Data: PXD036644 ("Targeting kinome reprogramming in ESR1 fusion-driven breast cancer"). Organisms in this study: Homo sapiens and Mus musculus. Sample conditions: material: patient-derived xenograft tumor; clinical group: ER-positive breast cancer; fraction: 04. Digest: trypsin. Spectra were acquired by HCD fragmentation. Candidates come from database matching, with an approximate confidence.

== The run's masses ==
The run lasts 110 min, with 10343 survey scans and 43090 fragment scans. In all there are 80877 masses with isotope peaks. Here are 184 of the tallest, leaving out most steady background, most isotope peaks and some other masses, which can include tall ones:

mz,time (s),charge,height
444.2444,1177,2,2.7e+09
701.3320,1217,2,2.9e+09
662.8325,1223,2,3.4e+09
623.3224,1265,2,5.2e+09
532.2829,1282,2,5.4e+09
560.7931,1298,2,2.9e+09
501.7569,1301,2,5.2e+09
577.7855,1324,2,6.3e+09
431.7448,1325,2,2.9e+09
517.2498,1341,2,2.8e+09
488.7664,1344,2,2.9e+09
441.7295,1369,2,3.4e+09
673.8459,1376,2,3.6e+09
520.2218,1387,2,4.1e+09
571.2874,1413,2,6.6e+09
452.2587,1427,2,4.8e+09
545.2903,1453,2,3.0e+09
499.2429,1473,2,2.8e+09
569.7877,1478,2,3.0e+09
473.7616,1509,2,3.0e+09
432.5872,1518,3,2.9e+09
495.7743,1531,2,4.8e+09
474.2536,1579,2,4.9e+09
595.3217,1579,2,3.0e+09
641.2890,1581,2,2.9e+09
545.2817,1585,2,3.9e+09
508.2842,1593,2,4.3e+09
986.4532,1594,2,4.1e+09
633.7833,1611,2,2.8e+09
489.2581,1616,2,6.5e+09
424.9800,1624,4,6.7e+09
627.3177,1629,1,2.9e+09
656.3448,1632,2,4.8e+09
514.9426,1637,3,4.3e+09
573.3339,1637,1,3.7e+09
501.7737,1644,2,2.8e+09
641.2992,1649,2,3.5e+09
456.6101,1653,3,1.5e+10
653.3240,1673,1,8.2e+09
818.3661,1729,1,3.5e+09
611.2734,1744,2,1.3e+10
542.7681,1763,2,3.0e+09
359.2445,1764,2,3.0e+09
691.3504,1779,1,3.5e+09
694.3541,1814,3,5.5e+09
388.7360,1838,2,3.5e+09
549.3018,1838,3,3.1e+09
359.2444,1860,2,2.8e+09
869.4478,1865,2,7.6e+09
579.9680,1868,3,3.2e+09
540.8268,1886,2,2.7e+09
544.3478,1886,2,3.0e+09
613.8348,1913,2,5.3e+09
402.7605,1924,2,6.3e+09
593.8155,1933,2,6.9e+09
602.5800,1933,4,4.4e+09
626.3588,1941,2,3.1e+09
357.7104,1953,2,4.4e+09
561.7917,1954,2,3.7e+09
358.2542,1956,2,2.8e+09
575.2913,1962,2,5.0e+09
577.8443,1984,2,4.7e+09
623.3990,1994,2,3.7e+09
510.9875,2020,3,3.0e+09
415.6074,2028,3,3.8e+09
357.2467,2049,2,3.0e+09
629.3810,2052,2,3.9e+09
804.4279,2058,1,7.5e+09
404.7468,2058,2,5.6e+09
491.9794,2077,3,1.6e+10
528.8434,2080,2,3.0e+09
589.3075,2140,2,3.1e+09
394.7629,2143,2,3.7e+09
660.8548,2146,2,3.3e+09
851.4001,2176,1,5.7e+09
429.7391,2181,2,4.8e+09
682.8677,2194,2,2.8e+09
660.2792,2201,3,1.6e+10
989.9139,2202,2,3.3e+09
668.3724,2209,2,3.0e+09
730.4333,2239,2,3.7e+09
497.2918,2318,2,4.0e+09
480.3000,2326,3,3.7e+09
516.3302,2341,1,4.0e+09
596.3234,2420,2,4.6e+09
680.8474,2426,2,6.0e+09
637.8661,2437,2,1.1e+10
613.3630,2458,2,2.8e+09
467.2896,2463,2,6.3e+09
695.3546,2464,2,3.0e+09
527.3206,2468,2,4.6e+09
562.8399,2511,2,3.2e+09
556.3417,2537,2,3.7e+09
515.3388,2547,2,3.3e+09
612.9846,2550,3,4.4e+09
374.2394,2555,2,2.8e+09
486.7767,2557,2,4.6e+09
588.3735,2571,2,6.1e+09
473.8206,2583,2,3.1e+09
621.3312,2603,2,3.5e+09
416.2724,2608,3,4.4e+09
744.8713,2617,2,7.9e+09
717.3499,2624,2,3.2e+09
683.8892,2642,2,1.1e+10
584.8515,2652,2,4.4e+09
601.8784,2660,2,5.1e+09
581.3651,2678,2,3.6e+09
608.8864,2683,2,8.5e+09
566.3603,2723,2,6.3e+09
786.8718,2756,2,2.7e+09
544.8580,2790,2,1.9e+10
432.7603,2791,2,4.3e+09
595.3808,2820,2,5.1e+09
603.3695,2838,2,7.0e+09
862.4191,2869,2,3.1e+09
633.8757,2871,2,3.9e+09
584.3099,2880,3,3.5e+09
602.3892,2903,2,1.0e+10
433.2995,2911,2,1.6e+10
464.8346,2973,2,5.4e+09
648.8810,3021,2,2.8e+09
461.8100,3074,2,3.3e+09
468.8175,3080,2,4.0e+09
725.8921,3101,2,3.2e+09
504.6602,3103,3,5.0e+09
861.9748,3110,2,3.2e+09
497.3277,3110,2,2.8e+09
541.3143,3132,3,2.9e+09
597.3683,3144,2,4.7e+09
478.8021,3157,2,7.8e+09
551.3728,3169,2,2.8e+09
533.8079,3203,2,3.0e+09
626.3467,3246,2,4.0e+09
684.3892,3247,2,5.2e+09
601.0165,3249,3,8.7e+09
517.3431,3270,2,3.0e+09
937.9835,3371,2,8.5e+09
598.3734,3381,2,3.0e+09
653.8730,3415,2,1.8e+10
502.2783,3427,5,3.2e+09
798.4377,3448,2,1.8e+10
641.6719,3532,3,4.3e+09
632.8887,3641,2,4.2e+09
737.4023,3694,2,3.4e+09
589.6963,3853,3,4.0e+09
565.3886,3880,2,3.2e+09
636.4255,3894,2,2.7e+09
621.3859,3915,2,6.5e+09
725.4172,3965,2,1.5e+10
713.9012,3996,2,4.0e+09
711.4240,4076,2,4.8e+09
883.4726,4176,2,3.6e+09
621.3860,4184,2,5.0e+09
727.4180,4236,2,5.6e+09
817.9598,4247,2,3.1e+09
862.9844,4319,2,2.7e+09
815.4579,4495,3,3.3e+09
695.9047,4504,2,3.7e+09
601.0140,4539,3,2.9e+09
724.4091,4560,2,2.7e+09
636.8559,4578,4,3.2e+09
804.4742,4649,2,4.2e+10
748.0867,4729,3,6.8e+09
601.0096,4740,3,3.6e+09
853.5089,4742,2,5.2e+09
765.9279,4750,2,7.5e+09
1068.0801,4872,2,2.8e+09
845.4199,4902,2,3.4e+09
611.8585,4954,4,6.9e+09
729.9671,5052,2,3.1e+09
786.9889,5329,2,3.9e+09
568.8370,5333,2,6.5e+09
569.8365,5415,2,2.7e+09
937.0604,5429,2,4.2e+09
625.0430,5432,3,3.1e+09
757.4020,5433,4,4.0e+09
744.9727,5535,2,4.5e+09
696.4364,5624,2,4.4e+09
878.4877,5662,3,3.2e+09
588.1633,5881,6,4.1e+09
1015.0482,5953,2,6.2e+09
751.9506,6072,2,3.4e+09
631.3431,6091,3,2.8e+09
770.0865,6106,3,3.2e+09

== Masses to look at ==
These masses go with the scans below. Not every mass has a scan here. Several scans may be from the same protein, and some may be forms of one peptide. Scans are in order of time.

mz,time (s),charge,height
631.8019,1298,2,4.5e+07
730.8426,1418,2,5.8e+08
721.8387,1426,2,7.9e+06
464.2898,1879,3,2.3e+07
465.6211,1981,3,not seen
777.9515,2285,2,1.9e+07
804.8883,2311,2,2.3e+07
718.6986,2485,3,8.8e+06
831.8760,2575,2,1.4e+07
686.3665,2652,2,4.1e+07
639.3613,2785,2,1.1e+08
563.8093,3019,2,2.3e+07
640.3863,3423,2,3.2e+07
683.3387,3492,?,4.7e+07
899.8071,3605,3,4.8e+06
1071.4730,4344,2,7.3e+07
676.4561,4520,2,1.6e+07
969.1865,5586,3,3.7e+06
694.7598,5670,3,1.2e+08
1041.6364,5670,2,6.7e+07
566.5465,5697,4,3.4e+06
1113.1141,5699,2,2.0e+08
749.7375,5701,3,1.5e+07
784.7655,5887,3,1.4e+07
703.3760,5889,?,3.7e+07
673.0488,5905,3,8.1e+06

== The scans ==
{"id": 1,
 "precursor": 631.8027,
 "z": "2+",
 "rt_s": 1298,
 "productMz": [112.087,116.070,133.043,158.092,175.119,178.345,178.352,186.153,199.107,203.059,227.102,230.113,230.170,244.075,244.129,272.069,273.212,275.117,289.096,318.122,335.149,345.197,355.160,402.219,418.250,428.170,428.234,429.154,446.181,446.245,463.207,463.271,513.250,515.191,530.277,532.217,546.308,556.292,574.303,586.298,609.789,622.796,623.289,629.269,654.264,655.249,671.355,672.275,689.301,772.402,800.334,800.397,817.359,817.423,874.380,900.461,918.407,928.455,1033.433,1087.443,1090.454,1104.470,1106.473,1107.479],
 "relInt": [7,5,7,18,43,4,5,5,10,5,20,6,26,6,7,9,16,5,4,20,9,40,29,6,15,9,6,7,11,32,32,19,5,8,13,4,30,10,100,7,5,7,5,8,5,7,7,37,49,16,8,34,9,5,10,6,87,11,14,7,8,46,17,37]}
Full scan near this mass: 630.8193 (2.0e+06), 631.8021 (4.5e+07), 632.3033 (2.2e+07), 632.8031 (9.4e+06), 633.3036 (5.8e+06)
Peak annotations:
* 175.119 = y1
* 335.149 = y2
* 463.207 = y3
* 689.301 = y5
* 817.359 = y6
* 918.407 = y7
* 345.197 = b1
* 446.245 = b2
* 574.303 = b3
* 671.355 = b4
* 800.397 = b5
* 928.455 = b6
* 158.092 = y1-NH3
* 318.122 = y2-NH3
* 446.181 = y3-NH3
* 672.275 = y5-NH3
* 800.334 = y6-NH3
* 428.234 = b2-H2O
* 556.292 = b3-H2O
* 418.250 = a2
* 546.308 = a3
* 772.402 = a5
* 900.461 = a6
* 622.796 = p-H2O++
* 623.289 = p-NH3++
* 199.107 = int. PE-CO
* 227.102 = int. PE
* 230.113 = int. TQ
* 289.096 = int. QC[Carbamidomethyl]
* 355.160 = int. QPE
* 515.191 = int. PEQC[Carbamidomethyl]
* 112.087 = immonium R-NH3
* 133.043 = immonium C(cam)
* 230.170 = tag ion
Candidate sequences:
1. [TMT6plex]-DTQPEQC[Carbamidomethyl]R (secure)
From: Specifically androgen-regulated gene protein (SARG, Q9BW04, Homo sapiens)

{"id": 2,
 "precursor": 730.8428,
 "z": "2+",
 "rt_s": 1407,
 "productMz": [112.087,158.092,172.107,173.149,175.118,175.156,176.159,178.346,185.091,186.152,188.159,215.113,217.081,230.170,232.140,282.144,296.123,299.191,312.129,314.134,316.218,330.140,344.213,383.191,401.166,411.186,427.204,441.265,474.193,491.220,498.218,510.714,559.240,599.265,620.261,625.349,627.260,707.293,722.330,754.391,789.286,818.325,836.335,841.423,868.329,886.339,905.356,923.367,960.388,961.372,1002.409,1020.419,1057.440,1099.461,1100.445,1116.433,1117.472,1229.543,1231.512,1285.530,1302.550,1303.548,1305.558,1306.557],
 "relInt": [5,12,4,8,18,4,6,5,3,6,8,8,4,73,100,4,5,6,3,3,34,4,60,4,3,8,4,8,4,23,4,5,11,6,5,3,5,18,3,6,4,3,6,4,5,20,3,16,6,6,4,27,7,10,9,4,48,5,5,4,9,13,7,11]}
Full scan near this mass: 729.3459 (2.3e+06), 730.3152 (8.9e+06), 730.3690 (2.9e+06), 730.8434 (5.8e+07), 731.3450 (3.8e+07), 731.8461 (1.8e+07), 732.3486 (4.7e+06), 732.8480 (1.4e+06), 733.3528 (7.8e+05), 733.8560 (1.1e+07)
Peak annotations:
* 175.118 = y1
* 232.140 = y2
* 491.220 = y5
* 620.261 = y6
* 707.293 = y7
* 836.335 = y8
* 923.367 = y9
* 1020.419 = y10
* 510.714 = y10++
* 1117.472 = y11
* 559.240 = y11++
* 344.213 = b1
* 441.265 = b2
* 625.349 = b4
* 754.391 = b5
* 841.423 = b6
* 1229.543 = b10
* 158.092 = y1-NH3
* 215.113 = y2-NH3
* 330.140 = y3-NH3
* 474.193 = y5-NH3
* 818.325 = y8-H2O
* 905.356 = y9-H2O
* 1002.409 = y10-H2O
* 1099.461 = y11-H2O
* 1100.445 = y11-NH3
* 316.218 = a1
* 722.330 = p-NH3++
* 185.091 = int. PS
* 217.081 = int. SE
* 282.144 = int. PPS
* 296.123 = int. PSE-H2O
* 314.134 = int. PSE
* 401.166 = int. PSES
* 411.186 = int. PPSE
* 498.218 = int. PPSES
* 627.260 = int. PPSESE
* 112.087 = immonium R-NH3
* 230.170 = tag ion
Candidate sequences:
1. [TMT6plex]-NPPSESEGSDGR (secure)
From: Phosphatidylinositol 5-phosphate 4-kinase type-2 gamma (PIP4K2C, Q8TBX8, Homo sapiens)

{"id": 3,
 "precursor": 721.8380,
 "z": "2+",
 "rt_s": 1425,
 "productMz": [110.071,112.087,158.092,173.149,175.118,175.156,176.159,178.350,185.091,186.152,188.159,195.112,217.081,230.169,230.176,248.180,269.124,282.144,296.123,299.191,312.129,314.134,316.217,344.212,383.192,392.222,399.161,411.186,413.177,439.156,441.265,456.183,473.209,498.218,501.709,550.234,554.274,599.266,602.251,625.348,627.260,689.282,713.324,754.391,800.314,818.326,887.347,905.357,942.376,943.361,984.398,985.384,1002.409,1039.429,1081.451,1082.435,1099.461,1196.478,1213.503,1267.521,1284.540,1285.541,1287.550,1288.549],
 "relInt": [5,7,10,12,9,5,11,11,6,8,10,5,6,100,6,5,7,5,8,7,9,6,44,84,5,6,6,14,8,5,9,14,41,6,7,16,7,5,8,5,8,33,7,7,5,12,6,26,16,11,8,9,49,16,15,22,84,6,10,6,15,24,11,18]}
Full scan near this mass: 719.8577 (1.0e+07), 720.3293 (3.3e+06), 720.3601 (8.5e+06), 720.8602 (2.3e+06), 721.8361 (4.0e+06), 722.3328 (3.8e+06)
Compared with scan 2, the neutral mass is about 18.01 Da lighter. Recurring here: scan 2's b1, b2, b4, b5 and y1. Moved by the same mass: that scan's y5 to 473.209, y6 to 602.251, y7 to 689.282, y8 to 818.326, y9 to 905.357.
Peak annotations:
* 175.118 = y1
* 473.209 = y5
* 602.251 = y6
* 689.282 = y7
* 818.326 = y8
* 905.357 = y9
* 1002.409 = y10
* 501.709 = y10++
* 1099.461 = y11
* 550.234 = y11++
* 344.212 = b1
* 441.265 = b2
* 625.348 = b4
* 754.391 = b5
* 158.092 = y1-NH3
* 312.129 = y3-NH3
* 399.161 = y4-NH3
* 456.183 = y5-NH3
* 800.314 = y8-H2O
* 887.347 = y9-H2O
* 984.398 = y10-H2O
* 985.384 = y10-NH3
* 1081.451 = y11-H2O
* 1082.435 = y11-NH3
* 316.217 = a1
* 713.324 = p-NH3++
* 185.091 = int. PS
* 195.112 = int. PP
* 217.081 = int. SE
* 282.144 = int. PPS
* 296.123 = int. PSE-H2O
* 314.134 = int. PSE
* 411.186 = int. PPSE
* 498.218 = int. PPSES
* 627.260 = int. PPSESE
* 112.087 = immonium R-NH3
* 230.169 = tag ion
Candidate sequences:
1. [TMT6plex]-NPPSESEGSD[Dehydrated]GR (probable)
From: Phosphatidylinositol 5-phosphate 4-kinase type-2 gamma (PIP4K2C, Q8TBX8, Homo sapiens)

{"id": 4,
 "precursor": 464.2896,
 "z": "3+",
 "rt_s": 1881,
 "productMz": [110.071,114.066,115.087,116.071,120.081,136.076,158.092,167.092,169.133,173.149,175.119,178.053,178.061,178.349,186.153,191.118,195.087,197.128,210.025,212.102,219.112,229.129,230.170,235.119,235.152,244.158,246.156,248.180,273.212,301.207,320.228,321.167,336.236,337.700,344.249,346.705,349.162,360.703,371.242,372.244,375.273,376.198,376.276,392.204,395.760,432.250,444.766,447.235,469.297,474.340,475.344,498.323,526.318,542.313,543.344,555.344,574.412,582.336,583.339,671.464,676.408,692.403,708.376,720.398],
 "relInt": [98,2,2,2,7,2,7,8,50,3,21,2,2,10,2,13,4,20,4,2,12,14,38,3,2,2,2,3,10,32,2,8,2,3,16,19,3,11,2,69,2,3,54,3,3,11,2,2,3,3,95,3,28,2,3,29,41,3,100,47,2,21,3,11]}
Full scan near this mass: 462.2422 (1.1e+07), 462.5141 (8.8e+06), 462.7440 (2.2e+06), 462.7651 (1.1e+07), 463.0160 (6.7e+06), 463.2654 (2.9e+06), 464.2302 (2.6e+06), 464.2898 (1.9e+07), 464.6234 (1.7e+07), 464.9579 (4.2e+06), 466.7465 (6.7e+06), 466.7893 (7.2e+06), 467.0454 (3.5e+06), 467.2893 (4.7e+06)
Peak annotations:
* 376.276 = y1
* 475.344 = y2
* 574.412 = y3
* 671.464 = y4
* 336.236 = y4++
* 301.207 = b1
* 372.244 = b2
* 469.297 = b3
* 526.318 = b4
* 583.339 = b5
* 720.398 = b6
* 360.703 = b6++
* 273.212 = a1
* 344.249 = a2
* 498.323 = a4
* 555.344 = a5
* 692.403 = a6
* 167.092 = int. GH-CO
* 169.133 = int. PV-CO
* 195.087 = int. GH
* 197.128 = int. PV
* 212.102 = int. PGG
* 235.119 = int. HP
* 349.162 = int. PGGH
* 110.071 = immonium H
* 230.170 = tag ion
Candidate sequences:
1. [TMT6plex]-AAPGGHPVVK[TMT6plex] (secure)
From: Nuclear factor of activated T-cells, cytoplasmic 4 (NFATC4, Q14934, Homo sapiens)

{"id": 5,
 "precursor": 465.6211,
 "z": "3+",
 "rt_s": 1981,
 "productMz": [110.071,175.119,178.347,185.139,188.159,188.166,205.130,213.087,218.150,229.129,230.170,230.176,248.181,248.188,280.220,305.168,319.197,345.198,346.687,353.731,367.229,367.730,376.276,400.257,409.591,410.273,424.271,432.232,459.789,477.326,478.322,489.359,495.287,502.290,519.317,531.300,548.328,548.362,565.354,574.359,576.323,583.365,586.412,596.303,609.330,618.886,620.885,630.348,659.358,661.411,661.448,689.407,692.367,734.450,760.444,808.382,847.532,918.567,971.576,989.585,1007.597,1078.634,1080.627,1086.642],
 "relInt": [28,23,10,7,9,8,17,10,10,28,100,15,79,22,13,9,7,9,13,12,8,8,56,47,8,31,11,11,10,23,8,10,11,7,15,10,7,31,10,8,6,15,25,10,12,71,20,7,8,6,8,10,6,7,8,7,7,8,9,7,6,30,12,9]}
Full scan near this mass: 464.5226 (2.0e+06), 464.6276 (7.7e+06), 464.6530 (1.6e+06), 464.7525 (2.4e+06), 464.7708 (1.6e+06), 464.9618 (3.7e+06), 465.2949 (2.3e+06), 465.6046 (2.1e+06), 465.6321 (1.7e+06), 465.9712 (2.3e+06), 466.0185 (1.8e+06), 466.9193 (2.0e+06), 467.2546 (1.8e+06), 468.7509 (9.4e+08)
Peak annotations:
* 376.276 = y1
* 489.359 = y2
* 586.412 = y3
* 367.229 = b1
* 495.287 = b3
* 609.330 = b4
* 305.168 = b4++
* 692.367 = b5-H2O
* 346.687 = b5-H2O++
* 110.071 = immonium H
* 230.170 = tag ion
Candidate sequences:
1. [TMT6plex]-HGANTVPIK[TMT6plex] (probable)
From: Protein jagged-1 (JAG1, P78504, Homo sapiens)

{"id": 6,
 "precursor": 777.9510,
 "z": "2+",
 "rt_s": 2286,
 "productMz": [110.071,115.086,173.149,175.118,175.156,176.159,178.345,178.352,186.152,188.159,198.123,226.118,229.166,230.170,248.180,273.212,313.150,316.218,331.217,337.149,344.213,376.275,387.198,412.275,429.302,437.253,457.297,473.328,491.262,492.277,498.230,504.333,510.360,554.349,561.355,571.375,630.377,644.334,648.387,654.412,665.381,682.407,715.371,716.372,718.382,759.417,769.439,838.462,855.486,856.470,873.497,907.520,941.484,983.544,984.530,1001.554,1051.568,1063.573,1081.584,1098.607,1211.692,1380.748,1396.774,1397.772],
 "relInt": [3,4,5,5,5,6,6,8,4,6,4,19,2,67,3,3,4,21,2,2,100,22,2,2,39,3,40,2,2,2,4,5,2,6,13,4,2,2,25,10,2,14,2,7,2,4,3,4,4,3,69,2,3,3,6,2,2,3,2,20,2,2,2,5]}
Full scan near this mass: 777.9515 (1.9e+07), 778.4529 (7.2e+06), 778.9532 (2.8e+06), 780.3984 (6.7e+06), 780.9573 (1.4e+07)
Peak annotations:
* 376.275 = y1
* 504.333 = y2
* 561.355 = y3
* 648.387 = y4
* 873.497 = y6
* 437.253 = y6++
* 1001.554 = y7
* 1098.607 = y8
* 1211.692 = y9
* 344.213 = b1
* 457.297 = b2
* 554.349 = b3
* 682.407 = b4
* 907.520 = b6
* 1051.568 = b8
* 630.377 = y4-H2O
* 759.417 = y5-NH3
* 855.486 = y6-H2O
* 856.470 = y6-NH3
* 983.544 = y7-H2O
* 984.530 = y7-NH3
* 492.277 = y7-H2O++
* 1081.584 = y8-NH3
* 665.381 = b4-NH3
* 316.218 = a1
* 429.302 = a2
* 654.412 = a4
* 769.439 = p-NH3++
* 198.123 = int. PQ-CO
* 226.118 = int. PQ
* 313.150 = int. PQS
* 498.230 = int. PQSGQ
* 230.170 = tag ion
Candidate sequences:
1. [TMT6plex]-NLPQPQSGQK[TMT6plex] (secure)
From: Plexin-A3 (PLXNA3, P51805, Homo sapiens)

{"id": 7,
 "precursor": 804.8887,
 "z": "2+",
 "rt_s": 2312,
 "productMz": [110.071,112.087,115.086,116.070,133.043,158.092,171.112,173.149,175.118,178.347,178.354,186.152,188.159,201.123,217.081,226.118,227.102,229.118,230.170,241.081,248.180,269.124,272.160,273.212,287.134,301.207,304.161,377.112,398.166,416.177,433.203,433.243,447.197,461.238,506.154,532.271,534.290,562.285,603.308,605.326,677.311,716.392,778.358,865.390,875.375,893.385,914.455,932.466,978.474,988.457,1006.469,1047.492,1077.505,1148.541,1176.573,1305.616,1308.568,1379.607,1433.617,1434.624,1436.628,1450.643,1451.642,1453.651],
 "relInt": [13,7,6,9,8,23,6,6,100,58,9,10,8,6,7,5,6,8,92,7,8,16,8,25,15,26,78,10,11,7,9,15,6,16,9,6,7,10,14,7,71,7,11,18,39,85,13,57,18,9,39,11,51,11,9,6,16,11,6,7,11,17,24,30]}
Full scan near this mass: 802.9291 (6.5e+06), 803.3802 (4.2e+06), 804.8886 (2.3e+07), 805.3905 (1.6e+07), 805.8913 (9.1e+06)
Peak annotations:
* 175.118 = y1
* 304.161 = y2
* 433.203 = y3
* 532.271 = y4
* 603.308 = y5
* 716.392 = y6
* 932.466 = y8
* 1047.492 = y9
* 1148.541 = y10
* 1308.568 = y11
* 301.207 = b1
* 461.238 = b2
* 562.285 = b3
* 677.311 = b4
* 893.385 = b6
* 1006.469 = b7
* 1077.505 = b8
* 1176.573 = b9
* 1305.616 = b10
* 158.092 = y1-NH3
* 287.134 = y2-NH3
* 416.177 = y3-NH3
* 914.455 = y8-H2O
* 875.375 = b6-H2O
* 988.457 = b7-H2O
* 273.212 = a1
* 433.243 = a2
* 534.290 = a3
* 865.390 = a6
* 978.474 = a7
* 171.112 = int. AV
* 201.123 = int. SL
* 217.081 = int. TD
* 229.118 = int. VE
* 272.160 = int. SLA
* 377.112 = int. C[Carbamidomethyl]TD
* 506.154 = int. C[Carbamidomethyl]TDE
* 112.087 = immonium R-NH3
* 133.043 = immonium C(cam)
* 230.170 = tag ion
Candidate sequences:
1. [TMT6plex]-AC[Carbamidomethyl]TDESLAVEER (secure)
From: Zinc finger C3H1 domain-containing protein (ZFC3H1, O60293, Homo sapiens)

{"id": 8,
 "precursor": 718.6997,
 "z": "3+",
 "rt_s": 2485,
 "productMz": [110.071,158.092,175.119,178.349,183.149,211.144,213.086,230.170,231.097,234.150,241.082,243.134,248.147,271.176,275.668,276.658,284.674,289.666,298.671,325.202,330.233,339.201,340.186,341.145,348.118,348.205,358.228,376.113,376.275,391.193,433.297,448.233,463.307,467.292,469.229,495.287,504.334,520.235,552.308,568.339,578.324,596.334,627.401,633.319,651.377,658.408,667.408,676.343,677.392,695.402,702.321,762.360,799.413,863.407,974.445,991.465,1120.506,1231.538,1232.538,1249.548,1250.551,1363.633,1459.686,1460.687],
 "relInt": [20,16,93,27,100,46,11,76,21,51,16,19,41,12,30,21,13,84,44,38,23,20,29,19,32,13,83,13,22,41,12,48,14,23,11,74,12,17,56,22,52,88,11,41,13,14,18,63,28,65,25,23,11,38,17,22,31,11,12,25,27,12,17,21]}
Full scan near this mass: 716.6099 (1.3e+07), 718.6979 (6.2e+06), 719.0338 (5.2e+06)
Peak annotations:
* 175.119 = y1
* 391.193 = y3
* 520.235 = y4
* 633.319 = y5
* 762.360 = y6
* 863.407 = y7
* 991.465 = y8
* 1120.506 = y9
* 1249.548 = y10
* 1459.686 = y12
* 358.228 = b1
* 495.287 = b2
* 248.147 = b2++
* 596.334 = b3
* 298.671 = b3++
* 695.402 = b4
* 348.205 = b4++
* 158.092 = y1-NH3
* 974.445 = y8-NH3
* 1231.538 = y10-H2O
* 578.324 = b3-H2O
* 289.666 = b3-H2O++
* 677.392 = b4-H2O
* 339.201 = b4-H2O++
* 330.233 = a1
* 467.292 = a2
* 568.339 = a3
* 667.408 = a4
* 183.149 = int. PL-CO
* 211.144 = int. PL
* 213.086 = int. TE-H2O
* 231.097 = int. TE
* 243.134 = int. LE
* 340.186 = int. PLE
* 469.229 = int. PLEE
* 110.071 = immonium H
* 230.170 = tag ion
* 1232.538 = y10-H2O isotope
* 1250.551 = y10 isotope
* 1460.687 = y12 isotope
Candidate sequences:
1. [TMT6plex]-QHTVPLEEQTELESER (secure)
From: Oxysterol-binding protein-related protein 5 (OSBPL5, Q9H0X9, Homo sapiens)

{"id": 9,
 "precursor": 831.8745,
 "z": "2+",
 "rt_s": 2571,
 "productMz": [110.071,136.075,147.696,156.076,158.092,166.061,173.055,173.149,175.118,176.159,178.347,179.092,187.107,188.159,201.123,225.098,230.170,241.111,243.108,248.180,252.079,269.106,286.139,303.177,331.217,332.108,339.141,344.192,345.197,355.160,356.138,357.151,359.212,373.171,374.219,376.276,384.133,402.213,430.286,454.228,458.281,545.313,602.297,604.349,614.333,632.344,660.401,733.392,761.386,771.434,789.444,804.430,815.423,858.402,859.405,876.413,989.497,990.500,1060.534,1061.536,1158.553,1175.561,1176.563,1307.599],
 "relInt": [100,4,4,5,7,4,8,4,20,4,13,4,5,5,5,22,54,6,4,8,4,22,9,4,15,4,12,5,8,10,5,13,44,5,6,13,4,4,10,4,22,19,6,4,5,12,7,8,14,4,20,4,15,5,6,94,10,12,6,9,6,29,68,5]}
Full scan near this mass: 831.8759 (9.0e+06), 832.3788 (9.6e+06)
Peak annotations:
* 357.151 = y3
* 359.212 = b1
* 458.281 = b2
* 545.313 = b3
* 632.344 = b4
* 761.386 = b5
* 876.413 = b6
* 989.497 = b7
* 1060.534 = b8
* 1175.561 = b9
* 339.141 = y3-H2O
* 614.333 = b4-H2O
* 858.402 = b6-H2O
* 331.217 = a1
* 430.286 = a2
* 604.349 = a4
* 733.392 = a5
* 187.107 = int. VS
* 225.098 = int. HS
* 241.111 = int. MH-CO
* 269.106 = int. MH
* 332.108 = int. SED
* 356.138 = int. MHS
* 384.133 = int. DMH
* 110.071 = immonium H
* 230.170 = tag ion
* 990.500 = b7 isotope
Candidate sequences:
1. [TMT6plex]-EVSSEDIADMHSN (secure)
From: Phosphatidylinositol 5-phosphate 4-kinase type-2 gamma (PIP4K2C, Q8TBX8, Homo sapiens)

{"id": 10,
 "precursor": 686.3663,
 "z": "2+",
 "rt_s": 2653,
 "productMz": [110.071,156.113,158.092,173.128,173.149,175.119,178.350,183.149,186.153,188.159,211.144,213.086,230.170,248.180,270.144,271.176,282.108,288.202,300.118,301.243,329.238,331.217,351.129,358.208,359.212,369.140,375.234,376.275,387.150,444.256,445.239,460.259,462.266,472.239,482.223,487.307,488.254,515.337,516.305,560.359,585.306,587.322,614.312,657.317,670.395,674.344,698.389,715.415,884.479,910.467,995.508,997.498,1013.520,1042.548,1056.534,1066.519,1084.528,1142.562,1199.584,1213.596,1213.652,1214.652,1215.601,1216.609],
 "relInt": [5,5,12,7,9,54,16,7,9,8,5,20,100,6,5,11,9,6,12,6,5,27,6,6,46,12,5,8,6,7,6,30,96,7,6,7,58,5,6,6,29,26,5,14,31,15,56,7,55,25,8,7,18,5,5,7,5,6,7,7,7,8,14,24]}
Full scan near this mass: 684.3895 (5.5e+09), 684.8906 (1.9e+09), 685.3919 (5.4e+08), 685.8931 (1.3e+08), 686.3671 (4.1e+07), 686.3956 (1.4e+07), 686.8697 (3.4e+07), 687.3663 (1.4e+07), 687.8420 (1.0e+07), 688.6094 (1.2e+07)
Peak annotations:
* 175.119 = y1
* 288.202 = y2
* 375.234 = y3
* 462.266 = y4
* 674.344 = y6
* 884.479 = y8
* 1013.520 = y9
* 359.212 = b1
* 488.254 = b2
* 585.306 = b3
* 698.389 = b4
* 910.467 = b6
* 997.498 = b7
* 1084.528 = b8
* 158.092 = y1-NH3
* 271.176 = y2-NH3
* 358.208 = y3-NH3
* 444.256 = y4-H2O
* 445.239 = y4-NH3
* 657.317 = y6-NH3
* 995.508 = y9-H2O
* 1066.519 = b8-H2O
* 331.217 = a1
* 460.259 = a2
* 670.395 = a4
* 1056.534 = a8
* 183.149 = int. PL-CO
* 211.144 = int. PL
* 213.086 = int. PD
* 282.108 = int. PDS-H2O
* 300.118 = int. PDS
* 387.150 = int. PDSS
* 230.170 = tag ion
Candidate sequences:
1. [TMT6plex]-EEPLPDSSLR (secure)
From: Nuclear factor of activated T-cells, cytoplasmic 4 (NFATC4, Q14934, Homo sapiens)

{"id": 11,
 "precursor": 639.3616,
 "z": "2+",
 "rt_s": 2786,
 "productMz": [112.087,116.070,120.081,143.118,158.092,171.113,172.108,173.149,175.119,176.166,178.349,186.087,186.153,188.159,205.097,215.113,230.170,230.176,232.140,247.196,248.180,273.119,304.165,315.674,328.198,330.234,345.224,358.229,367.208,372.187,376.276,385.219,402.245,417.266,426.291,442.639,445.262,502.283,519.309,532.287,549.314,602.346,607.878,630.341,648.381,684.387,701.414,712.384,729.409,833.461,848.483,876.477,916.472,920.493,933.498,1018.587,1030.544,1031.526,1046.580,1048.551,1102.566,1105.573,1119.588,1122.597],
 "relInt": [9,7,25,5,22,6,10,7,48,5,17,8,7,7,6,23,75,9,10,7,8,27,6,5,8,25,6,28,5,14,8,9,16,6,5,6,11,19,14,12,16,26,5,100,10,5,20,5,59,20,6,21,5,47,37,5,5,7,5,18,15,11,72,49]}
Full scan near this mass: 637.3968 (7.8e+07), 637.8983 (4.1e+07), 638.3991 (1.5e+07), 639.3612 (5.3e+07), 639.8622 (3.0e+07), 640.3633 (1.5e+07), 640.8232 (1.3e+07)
Peak annotations:
* 175.119 = y1
* 232.140 = y2
* 345.224 = y3
* 402.245 = y4
* 549.314 = y5
* 648.381 = y6
* 833.461 = y8
* 920.493 = y9
* 358.229 = b1
* 445.262 = b2
* 502.283 = b3
* 630.341 = b4
* 729.409 = b5
* 876.477 = b6
* 933.498 = b7
* 1046.580 = b8
* 158.092 = y1-NH3
* 215.113 = y2-NH3
* 328.198 = y3-NH3
* 385.219 = y4-NH3
* 532.287 = y5-NH3
* 712.384 = b5-NH3
* 916.472 = b7-NH3
* 330.234 = a1
* 417.266 = a2
* 602.346 = a4
* 701.414 = a5
* 848.483 = a6
* 1018.587 = a8
* 143.118 = int. GL-CO
* 171.113 = int. GL
* 186.087 = int. GQ
* 205.097 = int. FG
* 273.119 = int. SGQ
* 304.165 = int. VFG
* 372.187 = int. SGQV
* 112.087 = immonium R-NH3
* 120.081 = immonium F
* 230.170 = tag ion
Candidate sequences:
1. [TMT6plex]-QSGQVFGLGR (secure)
From: Calponin-2 (CNN2, Q99439, Homo sapiens)

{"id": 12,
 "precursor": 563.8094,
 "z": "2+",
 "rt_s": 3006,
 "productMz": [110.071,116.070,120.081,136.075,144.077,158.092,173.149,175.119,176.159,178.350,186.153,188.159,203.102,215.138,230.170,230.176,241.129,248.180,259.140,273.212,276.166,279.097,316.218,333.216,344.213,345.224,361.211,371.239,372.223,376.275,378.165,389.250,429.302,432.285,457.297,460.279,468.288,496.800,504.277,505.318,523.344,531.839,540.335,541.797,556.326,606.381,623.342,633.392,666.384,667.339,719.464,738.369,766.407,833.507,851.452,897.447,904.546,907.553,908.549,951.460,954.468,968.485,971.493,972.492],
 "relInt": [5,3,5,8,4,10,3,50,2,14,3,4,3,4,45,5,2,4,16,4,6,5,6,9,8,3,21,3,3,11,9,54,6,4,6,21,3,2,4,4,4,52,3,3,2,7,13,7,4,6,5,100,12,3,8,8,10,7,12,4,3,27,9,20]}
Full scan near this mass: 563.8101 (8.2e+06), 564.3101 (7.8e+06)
Peak annotations:
* 175.119 = y1
* 276.166 = y2
* 389.250 = y3
* 504.277 = y4
* 667.339 = y5
* 766.407 = y6
* 361.211 = b1
* 460.279 = b2
* 623.342 = b3
* 738.369 = b4
* 851.452 = b5
* 158.092 = y1-NH3
* 259.140 = y2-NH3
* 371.239 = y3-H2O
* 372.223 = y3-NH3
* 333.216 = a1
* 432.285 = a2
* 215.138 = int. IT
* 279.097 = int. YD
* 378.165 = int. VYD
* 136.075 = immonium Y
* 230.170 = tag ion
Candidate sequences:
1. [TMT6plex]-MVYDITR (secure)
From: Ras-related protein Rab-14 (RAB14, P61106, Homo sapiens)

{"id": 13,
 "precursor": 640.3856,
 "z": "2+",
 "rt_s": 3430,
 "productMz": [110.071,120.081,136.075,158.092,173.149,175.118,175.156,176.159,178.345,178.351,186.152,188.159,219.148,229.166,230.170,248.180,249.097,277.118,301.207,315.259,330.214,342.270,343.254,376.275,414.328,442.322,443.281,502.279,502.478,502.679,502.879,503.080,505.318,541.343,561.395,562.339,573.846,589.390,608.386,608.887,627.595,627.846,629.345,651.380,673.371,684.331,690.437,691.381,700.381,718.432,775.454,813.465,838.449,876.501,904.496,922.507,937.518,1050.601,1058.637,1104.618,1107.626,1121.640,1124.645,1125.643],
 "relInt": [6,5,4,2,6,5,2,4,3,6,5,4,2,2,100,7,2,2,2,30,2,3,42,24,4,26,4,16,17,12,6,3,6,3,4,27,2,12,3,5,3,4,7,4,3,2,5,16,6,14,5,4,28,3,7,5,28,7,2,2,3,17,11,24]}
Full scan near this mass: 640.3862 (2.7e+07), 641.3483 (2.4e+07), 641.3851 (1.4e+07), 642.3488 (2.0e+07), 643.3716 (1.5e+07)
Peak annotations:
* 376.275 = y1
* 505.318 = y2
* 691.381 = y4
* 838.449 = y5
* 937.518 = y6
* 343.254 = b1
* 442.322 = b2
* 589.390 = b3
* 775.454 = b5
* 904.496 = b6
* 673.371 = y4-H2O
* 315.259 = a1
* 414.328 = a2
* 561.395 = a3
* 876.501 = a6
* 120.081 = immonium F
* 230.170 = tag ion
Candidate sequences:
1. [TMT6plex]-LVFGEEK[TMT6plex] (uncertain)
2. [TMT6plex]-LVFEGEK[TMT6plex] (uncertain)
These differ by one swap of neighbours.
From: Nuclear factor of activated T-cells, cytoplasmic 4 (NFATC4, Q14934, Homo sapiens), if the peptide is right

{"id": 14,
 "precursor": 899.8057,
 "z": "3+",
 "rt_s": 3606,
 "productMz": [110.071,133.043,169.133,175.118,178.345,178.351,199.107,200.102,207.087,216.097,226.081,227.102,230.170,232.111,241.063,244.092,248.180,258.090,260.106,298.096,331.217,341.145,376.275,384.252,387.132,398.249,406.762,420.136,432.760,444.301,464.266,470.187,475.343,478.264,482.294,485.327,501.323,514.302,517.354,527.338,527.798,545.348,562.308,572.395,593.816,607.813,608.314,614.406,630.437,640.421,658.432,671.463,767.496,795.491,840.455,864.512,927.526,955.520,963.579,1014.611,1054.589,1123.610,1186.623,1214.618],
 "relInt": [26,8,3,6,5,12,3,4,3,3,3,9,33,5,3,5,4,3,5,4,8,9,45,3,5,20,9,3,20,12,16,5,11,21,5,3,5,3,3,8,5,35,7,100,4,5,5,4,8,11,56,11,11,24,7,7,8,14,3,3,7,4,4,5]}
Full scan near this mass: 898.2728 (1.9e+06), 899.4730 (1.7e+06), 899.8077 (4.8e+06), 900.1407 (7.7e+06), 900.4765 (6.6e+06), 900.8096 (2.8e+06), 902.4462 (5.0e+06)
Peak annotations:
* 376.275 = y1
* 475.343 = y2
* 572.395 = y3
* 671.463 = y4
* 1014.611 = y8
* 331.217 = b1
* 444.301 = b2
* 545.348 = b3
* 658.432 = b4
* 795.491 = b5
* 398.249 = b5++
* 955.520 = b6
* 478.264 = b6++
* 1054.589 = b7
* 527.798 = b7++
* 1214.618 = b8
* 607.813 = b8++
* 527.338 = b3-H2O
* 640.421 = b4-H2O
* 517.354 = a3
* 630.437 = a4
* 767.496 = a5
* 927.526 = a6
* 1186.623 = a8
* 199.107 = int. PE-CO
* 200.102 = int. AQ
* 216.097 = int. GSA
* 226.081 = int. EN-H2O
* 227.102 = int. PE
* 232.111 = int. C[Carbamidomethyl]V-CO
* 244.092 = int. EN
* 258.090 = int. C[Carbamidomethyl]P
* 260.106 = int. C[Carbamidomethyl]V
* 298.096 = int. HC[Carbamidomethyl]
* 341.145 = int. PEN
* 387.132 = int. C[Carbamidomethyl]PE
* 420.136 = int. C[Carbamidomethyl]VC[Carbamidomethyl]
* 470.187 = int. PENE
* 110.071 = immonium H
* 133.043 = immonium C(cam)
* 230.170 = tag ion
* 608.314 = b8++ isotope
Candidate sequences:
1. [TMT6plex]-TLTLHC[Carbamidomethyl]VC[Carbamidomethyl]PENEGSAQVPVK[TMT6plex] (secure)
From: Plexin-A3 (PLXNA3, P51805, Homo sapiens)

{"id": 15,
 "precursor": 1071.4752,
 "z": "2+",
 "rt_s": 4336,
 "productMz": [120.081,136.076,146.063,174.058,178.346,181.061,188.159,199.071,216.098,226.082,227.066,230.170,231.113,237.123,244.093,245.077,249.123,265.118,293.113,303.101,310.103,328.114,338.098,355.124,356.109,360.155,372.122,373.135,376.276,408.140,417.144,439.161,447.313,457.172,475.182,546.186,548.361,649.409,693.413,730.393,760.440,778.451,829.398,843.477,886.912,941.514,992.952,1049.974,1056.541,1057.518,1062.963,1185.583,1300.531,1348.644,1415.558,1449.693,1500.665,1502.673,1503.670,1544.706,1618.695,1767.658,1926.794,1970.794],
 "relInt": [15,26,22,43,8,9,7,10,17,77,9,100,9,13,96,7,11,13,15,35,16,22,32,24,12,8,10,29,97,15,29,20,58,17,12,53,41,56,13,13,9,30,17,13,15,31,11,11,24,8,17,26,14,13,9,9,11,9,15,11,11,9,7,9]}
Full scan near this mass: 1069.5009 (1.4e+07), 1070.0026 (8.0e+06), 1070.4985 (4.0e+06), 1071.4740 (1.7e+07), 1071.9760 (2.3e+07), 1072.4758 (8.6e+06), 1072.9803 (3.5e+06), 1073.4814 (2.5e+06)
Peak annotations:
* 376.276 = y1
* 447.313 = y2
* 548.361 = y3
* 649.409 = y4
* 778.451 = y5
* 941.514 = y6
* 1056.541 = y7
* 1185.583 = y8
* 1348.644 = y9
* 1449.693 = y10
* 174.058 = b1
* 303.101 = b2
* 417.144 = b3
* 546.186 = b4
* 760.440 = y5-H2O
* 146.063 = a1
* 1062.963 = p-NH3++
* 216.098 = int. EN-CO
* 226.082 = int. EN-H2O
* 227.066 = int. ED-H2O
* 231.113 = int. FT-H2O
* 237.123 = int. TY-CO
* 244.093 = int. EN
* 245.077 = int. ED
* 249.123 = int. FT
* 265.118 = int. TY
* 293.113 = int. YE
* 355.124 = int. ENE-H2O
* 373.135 = int. ENE
* 408.140 = int. YED
* 120.081 = immonium F
* 136.076 = immonium Y
* 230.170 = tag ion
Candidate sequences:
1. [Acetyl]-MENEFTYEDYETTAK[TMT6plex] (secure)
From: Purine nucleoside phosphorylase (Pnp, P23492, Mus musculus)

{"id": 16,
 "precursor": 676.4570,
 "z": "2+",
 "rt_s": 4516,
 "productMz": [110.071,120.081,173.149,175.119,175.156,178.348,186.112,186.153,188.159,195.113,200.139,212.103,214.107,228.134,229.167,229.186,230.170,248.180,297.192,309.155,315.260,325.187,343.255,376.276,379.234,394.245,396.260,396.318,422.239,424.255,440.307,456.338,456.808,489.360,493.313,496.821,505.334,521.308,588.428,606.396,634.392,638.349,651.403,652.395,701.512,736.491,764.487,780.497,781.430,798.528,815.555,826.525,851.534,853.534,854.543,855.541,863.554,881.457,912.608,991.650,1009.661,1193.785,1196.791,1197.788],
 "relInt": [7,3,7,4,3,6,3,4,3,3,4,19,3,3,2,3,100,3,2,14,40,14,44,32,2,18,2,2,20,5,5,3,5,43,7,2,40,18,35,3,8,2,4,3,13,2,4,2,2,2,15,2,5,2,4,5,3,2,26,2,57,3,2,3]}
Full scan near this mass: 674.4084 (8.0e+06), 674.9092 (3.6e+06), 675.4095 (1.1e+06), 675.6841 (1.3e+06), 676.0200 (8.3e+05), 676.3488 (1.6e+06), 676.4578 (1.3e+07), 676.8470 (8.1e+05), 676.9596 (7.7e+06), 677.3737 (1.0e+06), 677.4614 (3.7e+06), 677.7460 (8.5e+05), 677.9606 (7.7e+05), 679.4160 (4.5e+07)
Peak annotations:
* 376.276 = y1
* 489.360 = y2
* 588.428 = y3
* 701.512 = y4
* 815.555 = y5
* 912.608 = y6
* 456.808 = y6++
* 1009.661 = y7
* 505.334 = y7++
* 343.255 = b1
* 440.307 = b2
* 651.403 = b4
* 764.487 = b5
* 863.554 = b6
* 798.528 = y5-NH3
* 496.821 = y7-NH3++
* 315.260 = a1
* 736.491 = a5
* 195.113 = int. PP
* 200.139 = int. NI-CO
* 212.103 = int. PN
* 228.134 = int. NI
* 309.155 = int. PPN
* 325.187 = int. PNI
* 422.239 = int. PPNI
* 424.255 = int. PNIV
* 521.308 = int. PPNIV
* 634.392 = int. PPNIVL
* 230.170 = tag ion
Candidate sequences:
1. [TMT6plex]-LPPNIVLK[TMT6plex] (secure)
From: Specifically androgen-regulated gene protein (SARG, Q9BW04, Homo sapiens)

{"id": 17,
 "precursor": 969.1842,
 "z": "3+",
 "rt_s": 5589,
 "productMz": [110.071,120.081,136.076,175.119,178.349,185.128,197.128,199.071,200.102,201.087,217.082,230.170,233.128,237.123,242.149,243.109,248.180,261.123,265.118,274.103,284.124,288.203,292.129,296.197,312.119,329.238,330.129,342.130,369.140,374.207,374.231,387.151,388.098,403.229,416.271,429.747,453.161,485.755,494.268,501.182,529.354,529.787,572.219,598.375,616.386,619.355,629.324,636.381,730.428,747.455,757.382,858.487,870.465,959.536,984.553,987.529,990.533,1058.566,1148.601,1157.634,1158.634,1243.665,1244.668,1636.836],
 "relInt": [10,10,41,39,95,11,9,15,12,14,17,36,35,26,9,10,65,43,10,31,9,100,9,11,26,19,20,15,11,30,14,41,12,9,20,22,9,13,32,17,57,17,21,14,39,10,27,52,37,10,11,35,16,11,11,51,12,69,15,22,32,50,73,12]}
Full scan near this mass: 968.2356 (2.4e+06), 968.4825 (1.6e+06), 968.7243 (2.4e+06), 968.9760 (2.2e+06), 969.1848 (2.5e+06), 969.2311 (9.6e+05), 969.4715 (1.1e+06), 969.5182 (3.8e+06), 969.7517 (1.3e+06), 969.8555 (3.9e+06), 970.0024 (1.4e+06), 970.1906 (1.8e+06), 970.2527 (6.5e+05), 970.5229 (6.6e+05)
Peak annotations:
* 175.119 = y1
* 288.203 = y2
* 403.229 = y3
* 629.324 = y5
* 757.382 = y6
* 870.465 = y7
* 1243.665 = y10
* 329.238 = b1
* 416.271 = b2
* 529.354 = b3
* 616.386 = b4
* 730.428 = b5
* 858.487 = b6
* 987.529 = b7
* 1058.566 = b8
* 1157.634 = b9
* 598.375 = b4-H2O
* 959.536 = a7
* 342.130 = int. PED
* 374.207 = int. PYL
* 136.076 = immonium Y
* 230.170 = tag ion
* 1244.668 = y10 isotope
Candidate sequences:
1. [TMT6plex]-VSLSNQEAVITYQPYLIQPEDLR (secure)
From: Copper-transporting ATPase 2 (ATP7B, P35670, Homo sapiens)

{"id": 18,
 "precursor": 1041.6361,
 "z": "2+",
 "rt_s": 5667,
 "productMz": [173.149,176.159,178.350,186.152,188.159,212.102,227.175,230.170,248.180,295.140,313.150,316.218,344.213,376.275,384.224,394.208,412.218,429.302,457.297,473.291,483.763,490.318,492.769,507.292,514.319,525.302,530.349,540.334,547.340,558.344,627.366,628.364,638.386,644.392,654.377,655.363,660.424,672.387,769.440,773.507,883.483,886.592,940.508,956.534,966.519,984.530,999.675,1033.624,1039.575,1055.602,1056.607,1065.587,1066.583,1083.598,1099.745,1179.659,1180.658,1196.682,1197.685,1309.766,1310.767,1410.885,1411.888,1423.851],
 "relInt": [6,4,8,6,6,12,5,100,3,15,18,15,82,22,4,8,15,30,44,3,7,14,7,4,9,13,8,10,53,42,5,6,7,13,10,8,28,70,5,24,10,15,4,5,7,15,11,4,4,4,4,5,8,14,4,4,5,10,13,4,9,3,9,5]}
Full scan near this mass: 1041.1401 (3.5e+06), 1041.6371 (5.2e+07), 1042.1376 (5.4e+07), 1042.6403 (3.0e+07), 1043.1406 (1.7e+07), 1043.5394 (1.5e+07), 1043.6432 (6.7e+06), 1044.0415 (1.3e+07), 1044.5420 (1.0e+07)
Peak annotations:
* 376.275 = y1
* 490.318 = y2
* 547.340 = y3
* 660.424 = y4
* 773.507 = y5
* 886.592 = y6
* 999.675 = y7
* 1410.885 = y11
* 344.213 = b1
* 457.297 = b2
* 558.344 = b3
* 672.387 = b4
* 769.440 = b5
* 883.483 = b6
* 984.530 = b7
* 1083.598 = b8
* 1196.682 = b9
* 1309.766 = b10
* 473.291 = y2-NH3
* 540.334 = b3-H2O
* 654.377 = b4-H2O
* 655.363 = b4-NH3
* 966.519 = b7-H2O
* 1065.587 = b8-H2O
* 1179.659 = b9-NH3
* 316.218 = a1
* 429.302 = a2
* 530.349 = a3
* 644.392 = a4
* 956.534 = a7
* 1055.602 = a8
* 212.102 = int. NP
* 227.175 = int. II
* 295.140 = int. TNP-H2O
* 313.150 = int. TNP
* 412.218 = int. PNTV
* 525.302 = int. PNTVI
* 638.386 = int. PNTVII
* 230.170 = tag ion
* 1056.607 = a8 isotope
* 1180.658 = b9-NH3 isotope
* 1197.685 = b9 isotope
Candidate sequences:
1. [TMT6plex]-NLTNPNTVIILIGNK[TMT6plex] (secure)
From: Ras-related protein Rab-14 (RAB14, P61106, Homo sapiens)

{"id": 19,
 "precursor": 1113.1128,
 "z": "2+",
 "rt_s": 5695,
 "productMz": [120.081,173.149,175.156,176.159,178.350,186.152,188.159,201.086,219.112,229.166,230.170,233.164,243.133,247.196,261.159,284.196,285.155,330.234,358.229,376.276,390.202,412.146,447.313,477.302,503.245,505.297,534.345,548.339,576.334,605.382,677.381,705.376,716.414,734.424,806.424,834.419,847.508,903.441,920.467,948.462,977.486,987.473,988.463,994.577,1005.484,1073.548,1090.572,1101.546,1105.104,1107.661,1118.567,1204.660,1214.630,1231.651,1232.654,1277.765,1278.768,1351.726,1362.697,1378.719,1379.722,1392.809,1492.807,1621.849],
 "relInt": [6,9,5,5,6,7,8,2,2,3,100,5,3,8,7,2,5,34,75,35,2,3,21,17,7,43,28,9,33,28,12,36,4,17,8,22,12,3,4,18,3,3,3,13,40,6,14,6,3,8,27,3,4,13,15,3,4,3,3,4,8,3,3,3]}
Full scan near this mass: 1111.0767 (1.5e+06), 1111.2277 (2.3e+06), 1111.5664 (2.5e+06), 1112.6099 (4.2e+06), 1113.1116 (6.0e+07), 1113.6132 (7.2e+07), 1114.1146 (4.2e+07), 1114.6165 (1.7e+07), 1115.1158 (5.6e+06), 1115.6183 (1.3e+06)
Peak annotations:
* 376.276 = y1
* 447.313 = y2
* 534.345 = y3
* 605.382 = y4
* 734.424 = y5
* 847.508 = y6
* 994.577 = y7
* 1107.661 = y8
* 1277.765 = y10
* 358.229 = b1
* 505.297 = b2
* 576.334 = b3
* 705.376 = b4
* 834.419 = b5
* 948.462 = b6
* 1005.484 = b7
* 1118.567 = b8
* 1231.651 = b9
* 1378.719 = b10
* 716.414 = y5-H2O
* 987.473 = b7-H2O
* 988.463 = b7-NH3
* 1101.546 = b8-NH3
* 1214.630 = b9-NH3
* 330.234 = a1
* 477.302 = a2
* 548.339 = a3
* 677.381 = a4
* 806.424 = a5
* 920.467 = a6
* 977.486 = a7
* 1090.572 = a8
* 201.086 = int. AE
* 219.112 = int. FA
* 233.164 = int. LF-CO
* 243.133 = int. LE
* 261.159 = int. LF
* 284.196 = int. GLL
* 285.155 = int. NGL
* 390.202 = int. FLE
* 120.081 = immonium F
* 230.170 = tag ion
* 1232.654 = b9 isotope
* 1278.768 = y10 isotope
Candidate sequences:
1. [TMT6plex]-QFAEENGLLFLEASAK[TMT6plex] (secure)
From: Ras-related protein Rab-14 (RAB14, P61106, Homo sapiens)

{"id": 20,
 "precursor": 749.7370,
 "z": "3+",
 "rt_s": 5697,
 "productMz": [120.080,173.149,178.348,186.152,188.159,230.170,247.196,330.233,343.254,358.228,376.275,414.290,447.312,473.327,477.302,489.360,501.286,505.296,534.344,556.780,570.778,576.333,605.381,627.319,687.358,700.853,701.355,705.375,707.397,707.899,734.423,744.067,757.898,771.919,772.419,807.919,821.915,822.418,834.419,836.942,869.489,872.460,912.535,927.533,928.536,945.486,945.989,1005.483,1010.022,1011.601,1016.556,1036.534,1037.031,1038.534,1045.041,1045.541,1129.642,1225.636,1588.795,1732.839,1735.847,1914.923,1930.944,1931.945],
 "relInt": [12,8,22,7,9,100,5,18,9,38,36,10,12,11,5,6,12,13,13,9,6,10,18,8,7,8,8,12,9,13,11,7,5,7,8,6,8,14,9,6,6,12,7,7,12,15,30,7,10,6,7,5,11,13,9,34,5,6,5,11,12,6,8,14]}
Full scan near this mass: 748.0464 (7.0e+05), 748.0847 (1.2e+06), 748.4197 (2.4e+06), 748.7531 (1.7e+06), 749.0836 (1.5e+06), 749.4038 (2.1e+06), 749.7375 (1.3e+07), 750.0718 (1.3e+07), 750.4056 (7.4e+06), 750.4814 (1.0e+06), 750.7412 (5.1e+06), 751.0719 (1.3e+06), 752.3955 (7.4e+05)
Against scan 19, this peptide measures about 21.98 Da heavier. Recurring here: scan 19's b3, b4, b5, b7, y1, y2, y3 and y4. Shifted by that mass: that scan's y6 to 869.489, y7 to 1016.556, y8 to 1129.642.
Peak annotations:
* 376.275 = y1
* 447.312 = y2
* 534.344 = y3
* 605.381 = y4
* 869.489 = y6
* 1016.556 = y7
* 1129.642 = y8
* 707.397 = y11++
* 771.919 = y12++
* 945.486 = y15++
* 358.228 = b1
* 505.296 = b2
* 576.333 = b3
* 705.375 = b4
* 834.419 = b5
* 1005.483 = b7
* 330.233 = a1
* 477.302 = a2
* 744.067 = p-NH3+++
* 120.080 = immonium F
* 230.170 = tag ion
* 707.899 = y11++ isotope
* 772.419 = y12++ isotope
* 945.989 = y15++ isotope
Candidate sequences:
1. [TMT6plex]-QFAEENGLLFLEASAK[TMT6plex] with a sodium ion in place of a proton (+21.982 Da); the site is not settled (probable)
From: Ras-related protein Rab-14 (RAB14, P61106, Homo sapiens)

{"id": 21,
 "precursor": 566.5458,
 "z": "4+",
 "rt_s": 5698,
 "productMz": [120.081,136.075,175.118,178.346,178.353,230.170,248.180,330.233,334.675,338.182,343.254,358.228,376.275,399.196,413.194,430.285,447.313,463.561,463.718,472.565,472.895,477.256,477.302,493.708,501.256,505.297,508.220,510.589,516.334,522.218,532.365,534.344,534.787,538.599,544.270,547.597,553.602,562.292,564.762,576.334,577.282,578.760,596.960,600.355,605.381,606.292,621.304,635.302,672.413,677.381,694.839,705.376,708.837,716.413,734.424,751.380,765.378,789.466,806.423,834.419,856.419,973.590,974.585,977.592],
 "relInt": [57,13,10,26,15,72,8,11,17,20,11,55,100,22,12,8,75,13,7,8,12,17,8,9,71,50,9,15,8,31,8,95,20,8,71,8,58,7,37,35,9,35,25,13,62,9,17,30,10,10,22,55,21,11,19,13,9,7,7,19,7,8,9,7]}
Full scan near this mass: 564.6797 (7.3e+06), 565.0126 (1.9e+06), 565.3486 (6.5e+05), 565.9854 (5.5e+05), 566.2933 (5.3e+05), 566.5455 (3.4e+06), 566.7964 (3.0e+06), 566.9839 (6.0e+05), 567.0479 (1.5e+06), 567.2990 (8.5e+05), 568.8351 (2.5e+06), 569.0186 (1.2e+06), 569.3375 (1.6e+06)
Relative to scan 19, this peptide measures about 37.94 Da heavier. Recurring here: scan 19's b2, b3, b4, y1, y2, y3, y4 and y5.
Peak annotations:
* 376.275 = y1
* 447.313 = y2
* 534.344 = y3
* 605.381 = y4
* 734.424 = y5
* 358.228 = b1
* 505.297 = b2
* 576.334 = b3
* 705.376 = b4
* 430.285 = y2-NH3
* 516.334 = y3-H2O
* 716.413 = y5-H2O
* 330.233 = a1
* 477.302 = a2
* 677.381 = a4
* 562.292 = p-NH3++++
* 120.081 = immonium F
* 230.170 = tag ion
Candidate sequences:
1. [TMT6plex]-QFAEENGLLFLEASAK[TMT6plex] plus a calcium ion in place of two protons (+37.947 Da), site not determined (probable)
From: Ras-related protein Rab-14 (RAB14, P61106, Homo sapiens)

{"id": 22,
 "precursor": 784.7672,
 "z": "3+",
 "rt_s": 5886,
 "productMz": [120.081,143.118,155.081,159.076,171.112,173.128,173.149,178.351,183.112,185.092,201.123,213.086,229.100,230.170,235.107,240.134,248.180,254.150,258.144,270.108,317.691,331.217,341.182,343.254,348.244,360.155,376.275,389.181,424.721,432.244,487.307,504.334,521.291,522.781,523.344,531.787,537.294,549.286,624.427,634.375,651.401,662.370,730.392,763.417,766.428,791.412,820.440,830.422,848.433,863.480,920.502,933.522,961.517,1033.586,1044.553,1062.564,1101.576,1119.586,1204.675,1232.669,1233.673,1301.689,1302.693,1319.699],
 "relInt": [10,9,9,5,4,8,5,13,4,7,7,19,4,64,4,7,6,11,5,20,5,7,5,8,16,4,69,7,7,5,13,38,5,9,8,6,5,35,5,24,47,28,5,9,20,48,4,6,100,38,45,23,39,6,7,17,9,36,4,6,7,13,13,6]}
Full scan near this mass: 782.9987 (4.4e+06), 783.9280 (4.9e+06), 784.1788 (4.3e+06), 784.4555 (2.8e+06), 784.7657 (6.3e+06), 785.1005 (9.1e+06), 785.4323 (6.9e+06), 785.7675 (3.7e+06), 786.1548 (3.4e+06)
Peak annotations:
* 376.275 = y1
* 504.334 = y2
* 651.401 = y3
* 766.428 = y4
* 863.480 = y5
* 432.244 = y5++
* 920.502 = y6
* 1033.586 = y7
* 331.217 = b1
* 549.286 = b2
* 662.370 = b3
* 791.412 = b4
* 848.433 = b5
* 961.517 = b6
* 1062.564 = b7
* 1119.586 = b8
* 1232.669 = b9
* 1319.699 = b10
* 487.307 = y2-NH3
* 317.691 = y3-NH3++
* 830.422 = b5-H2O
* 1044.553 = b7-H2O
* 1101.576 = b8-H2O
* 1301.689 = b10-H2O
* 521.291 = a2
* 634.375 = a3
* 763.417 = a4
* 820.440 = a5
* 933.522 = a6
* 1204.675 = a9
* 143.118 = int. GL-CO
* 155.081 = int. GP
* 159.076 = int. TG
* 171.112 = int. GL
* 173.128 = int. LS-CO
* 183.112 = int. LS-H2O
* 185.092 = int. PD-CO
* 201.123 = int. LS
* 213.086 = int. PD
* 240.134 = int. GLS-H2O
* 258.144 = int. GLS
* 270.108 = int. GPD
* 360.155 = int. PDF
* 120.081 = immonium F
* 230.170 = tag ion
* 1233.673 = b9 isotope
* 1302.693 = b10-H2O isotope
Candidate sequences:
1. [TMT6plex]-TW[Dioxidation]IEGLTGLSIGPDFQK[TMT6plex] (probable)
From: Calponin-2 (CNN2, Q99439, Homo sapiens)

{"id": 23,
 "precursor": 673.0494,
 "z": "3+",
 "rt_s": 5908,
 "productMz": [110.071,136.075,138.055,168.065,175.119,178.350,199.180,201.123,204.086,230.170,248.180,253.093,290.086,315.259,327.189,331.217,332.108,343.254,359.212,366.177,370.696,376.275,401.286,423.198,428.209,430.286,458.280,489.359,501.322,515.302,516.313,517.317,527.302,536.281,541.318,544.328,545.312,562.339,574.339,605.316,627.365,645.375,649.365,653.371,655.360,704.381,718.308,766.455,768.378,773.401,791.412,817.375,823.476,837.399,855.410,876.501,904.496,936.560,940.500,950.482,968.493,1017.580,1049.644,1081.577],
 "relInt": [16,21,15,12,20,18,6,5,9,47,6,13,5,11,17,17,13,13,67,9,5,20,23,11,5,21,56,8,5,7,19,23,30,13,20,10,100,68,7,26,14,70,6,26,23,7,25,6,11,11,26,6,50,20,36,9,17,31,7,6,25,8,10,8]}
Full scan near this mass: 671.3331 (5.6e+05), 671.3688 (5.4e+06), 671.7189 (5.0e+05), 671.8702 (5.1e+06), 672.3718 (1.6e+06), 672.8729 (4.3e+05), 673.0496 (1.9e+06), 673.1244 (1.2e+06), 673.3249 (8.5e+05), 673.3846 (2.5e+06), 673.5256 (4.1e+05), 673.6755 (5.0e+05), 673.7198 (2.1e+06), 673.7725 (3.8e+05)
Peak annotations:
* 175.119 = y1
* 401.286 = y3
* 516.313 = y4
* 653.371 = y5
* 327.189 = y5++
* 766.455 = y6
* 823.476 = y7
* 936.560 = y8
* 1049.644 = y9
* 343.254 = b1
* 605.316 = b3
* 768.378 = b4
* 855.410 = b5
* 968.493 = b6
* 1081.577 = b7
* 541.318 = b3-CH4SO
* 704.381 = b4-CH4SO
* 791.412 = b5-CH4SO
* 837.399 = b5-H2O
* 904.496 = b6-CH4SO
* 950.482 = b6-H2O
* 1017.580 = b7-CH4SO
* 315.259 = a1
* 940.500 = a6
* 366.177 = int. IHD
* 423.198 = int. GIHD
* 110.071 = immonium H
* 136.075 = immonium Y
* 230.170 = tag ion
Candidate sequences:
1. [TMT6plex]-IM[Oxidation]DYSLLLGIHDIIR (secure)
From: Phosphatidylinositol 5-phosphate 4-kinase type-2 gamma (PIP4K2C, Q8TBX8, Homo sapiens)

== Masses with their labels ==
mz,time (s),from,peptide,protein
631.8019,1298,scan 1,[TMT6plex]-DTQPEQC[Carbamidomethyl]R,SARG
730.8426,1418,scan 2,[TMT6plex]-NPPSESEGSDGR,PIP4K2C
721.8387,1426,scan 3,[TMT6plex]-NPPSESEGSD[Dehydrated]GR,PIP4K2C
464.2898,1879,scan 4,[TMT6plex]-AAPGGHPVVK[TMT6plex],NFATC4
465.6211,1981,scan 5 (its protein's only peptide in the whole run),[TMT6plex]-HGANTVPIK[TMT6plex],JAG1 (rests on one peptide)
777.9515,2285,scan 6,[TMT6plex]-NLPQPQSGQK[TMT6plex],PLXNA3
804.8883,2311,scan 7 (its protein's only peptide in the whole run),[TMT6plex]-AC[Carbamidomethyl]TDESLAVEER,ZFC3H1 (rests on one peptide)
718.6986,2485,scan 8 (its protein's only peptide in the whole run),[TMT6plex]-QHTVPLEEQTELESER,OSBPL5 (rests on one peptide)
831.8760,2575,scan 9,[TMT6plex]-EVSSEDIADMHSN,PIP4K2C
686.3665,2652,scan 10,[TMT6plex]-EEPLPDSSLR,NFATC4
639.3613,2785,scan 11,[TMT6plex]-QSGQVFGLGR,CNN2
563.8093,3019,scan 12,[TMT6plex]-MVYDITR,RAB14
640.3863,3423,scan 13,[TMT6plex]-LVFGEEK[TMT6plex] (uncertain),"NFATC4, if the peptide is right"
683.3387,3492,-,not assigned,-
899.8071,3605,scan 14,[TMT6plex]-TLTLHC[Carbamidomethyl]VC[Carbamidomethyl]PENEGSAQVPVK[TMT6plex],PLXNA3
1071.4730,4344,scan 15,[Acetyl]-MENEFTYEDYETTAK[TMT6plex],Pnp
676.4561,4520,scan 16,[TMT6plex]-LPPNIVLK[TMT6plex],SARG
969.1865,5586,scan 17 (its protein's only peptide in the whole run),[TMT6plex]-VSLSNQEAVITYQPYLIQPEDLR,ATP7B (rests on one peptide)
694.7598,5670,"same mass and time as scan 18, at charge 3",[TMT6plex]-NLTNPNTVIILIGNK[TMT6plex],RAB14
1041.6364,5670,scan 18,[TMT6plex]-NLTNPNTVIILIGNK[TMT6plex],RAB14
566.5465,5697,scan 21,"[TMT6plex]-QFAEENGLLFLEASAK[TMT6plex] and a calcium ion in place of two protons (+37.947 Da), position not fixed by the fragments",RAB14
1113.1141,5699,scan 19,[TMT6plex]-QFAEENGLLFLEASAK[TMT6plex],RAB14
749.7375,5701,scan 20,"[TMT6plex]-QFAEENGLLFLEASAK[TMT6plex] and a sodium ion in place of a proton (+21.982 Da), position not fixed by the fragments",RAB14
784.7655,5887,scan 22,[TMT6plex]-TW[Dioxidation]IEGLTGLSIGPDFQK[TMT6plex],CNN2
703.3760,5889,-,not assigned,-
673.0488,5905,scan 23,[TMT6plex]-IM[Oxidation]DYSLLLGIHDIIR,PIP4K2C

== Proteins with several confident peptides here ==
- Scans 1 and 16: 2 peptides of Specifically androgen-regulated gene protein (SARG, Q9BW04, Homo sapiens). These scans cover residues 206-213 and 301-308 of its 601 residues.
- Scans 2, 3, 9 and 23: 3 peptides of Phosphatidylinositol 5-phosphate 4-kinase type-2 gamma (PIP4K2C, Q8TBX8, Homo sapiens). These scans cover residues 129-140, 153-165 and 278-292 of its 421 residues.
- Scans 4 and 10: 2 peptides of Nuclear factor of activated T-cells, cytoplasmic 4 (NFATC4, Q14934, Homo sapiens). These scans cover residues 444-453 and 690-699 of its 902 residues. Scan 13 may belong here too.
- Scans 6 and 14: 2 peptides of Plexin-A3 (PLXNA3, P51805, Homo sapiens). These scans cover residues 708-717 and 1477-1496 of its 1871 residues.
- Scans 11 and 22: 2 peptides of Calponin-2 (CNN2, Q99439, Homo sapiens). These scans cover residues 36-52 and 257-266 of its 309 residues.
- Scans 12, 18, 19, 20 and 21: 3 peptides of Ras-related protein Rab-14 (RAB14, P61106, Homo sapiens). These scans cover residues 89-95, 111-125 and 141-156 of its 215 residues.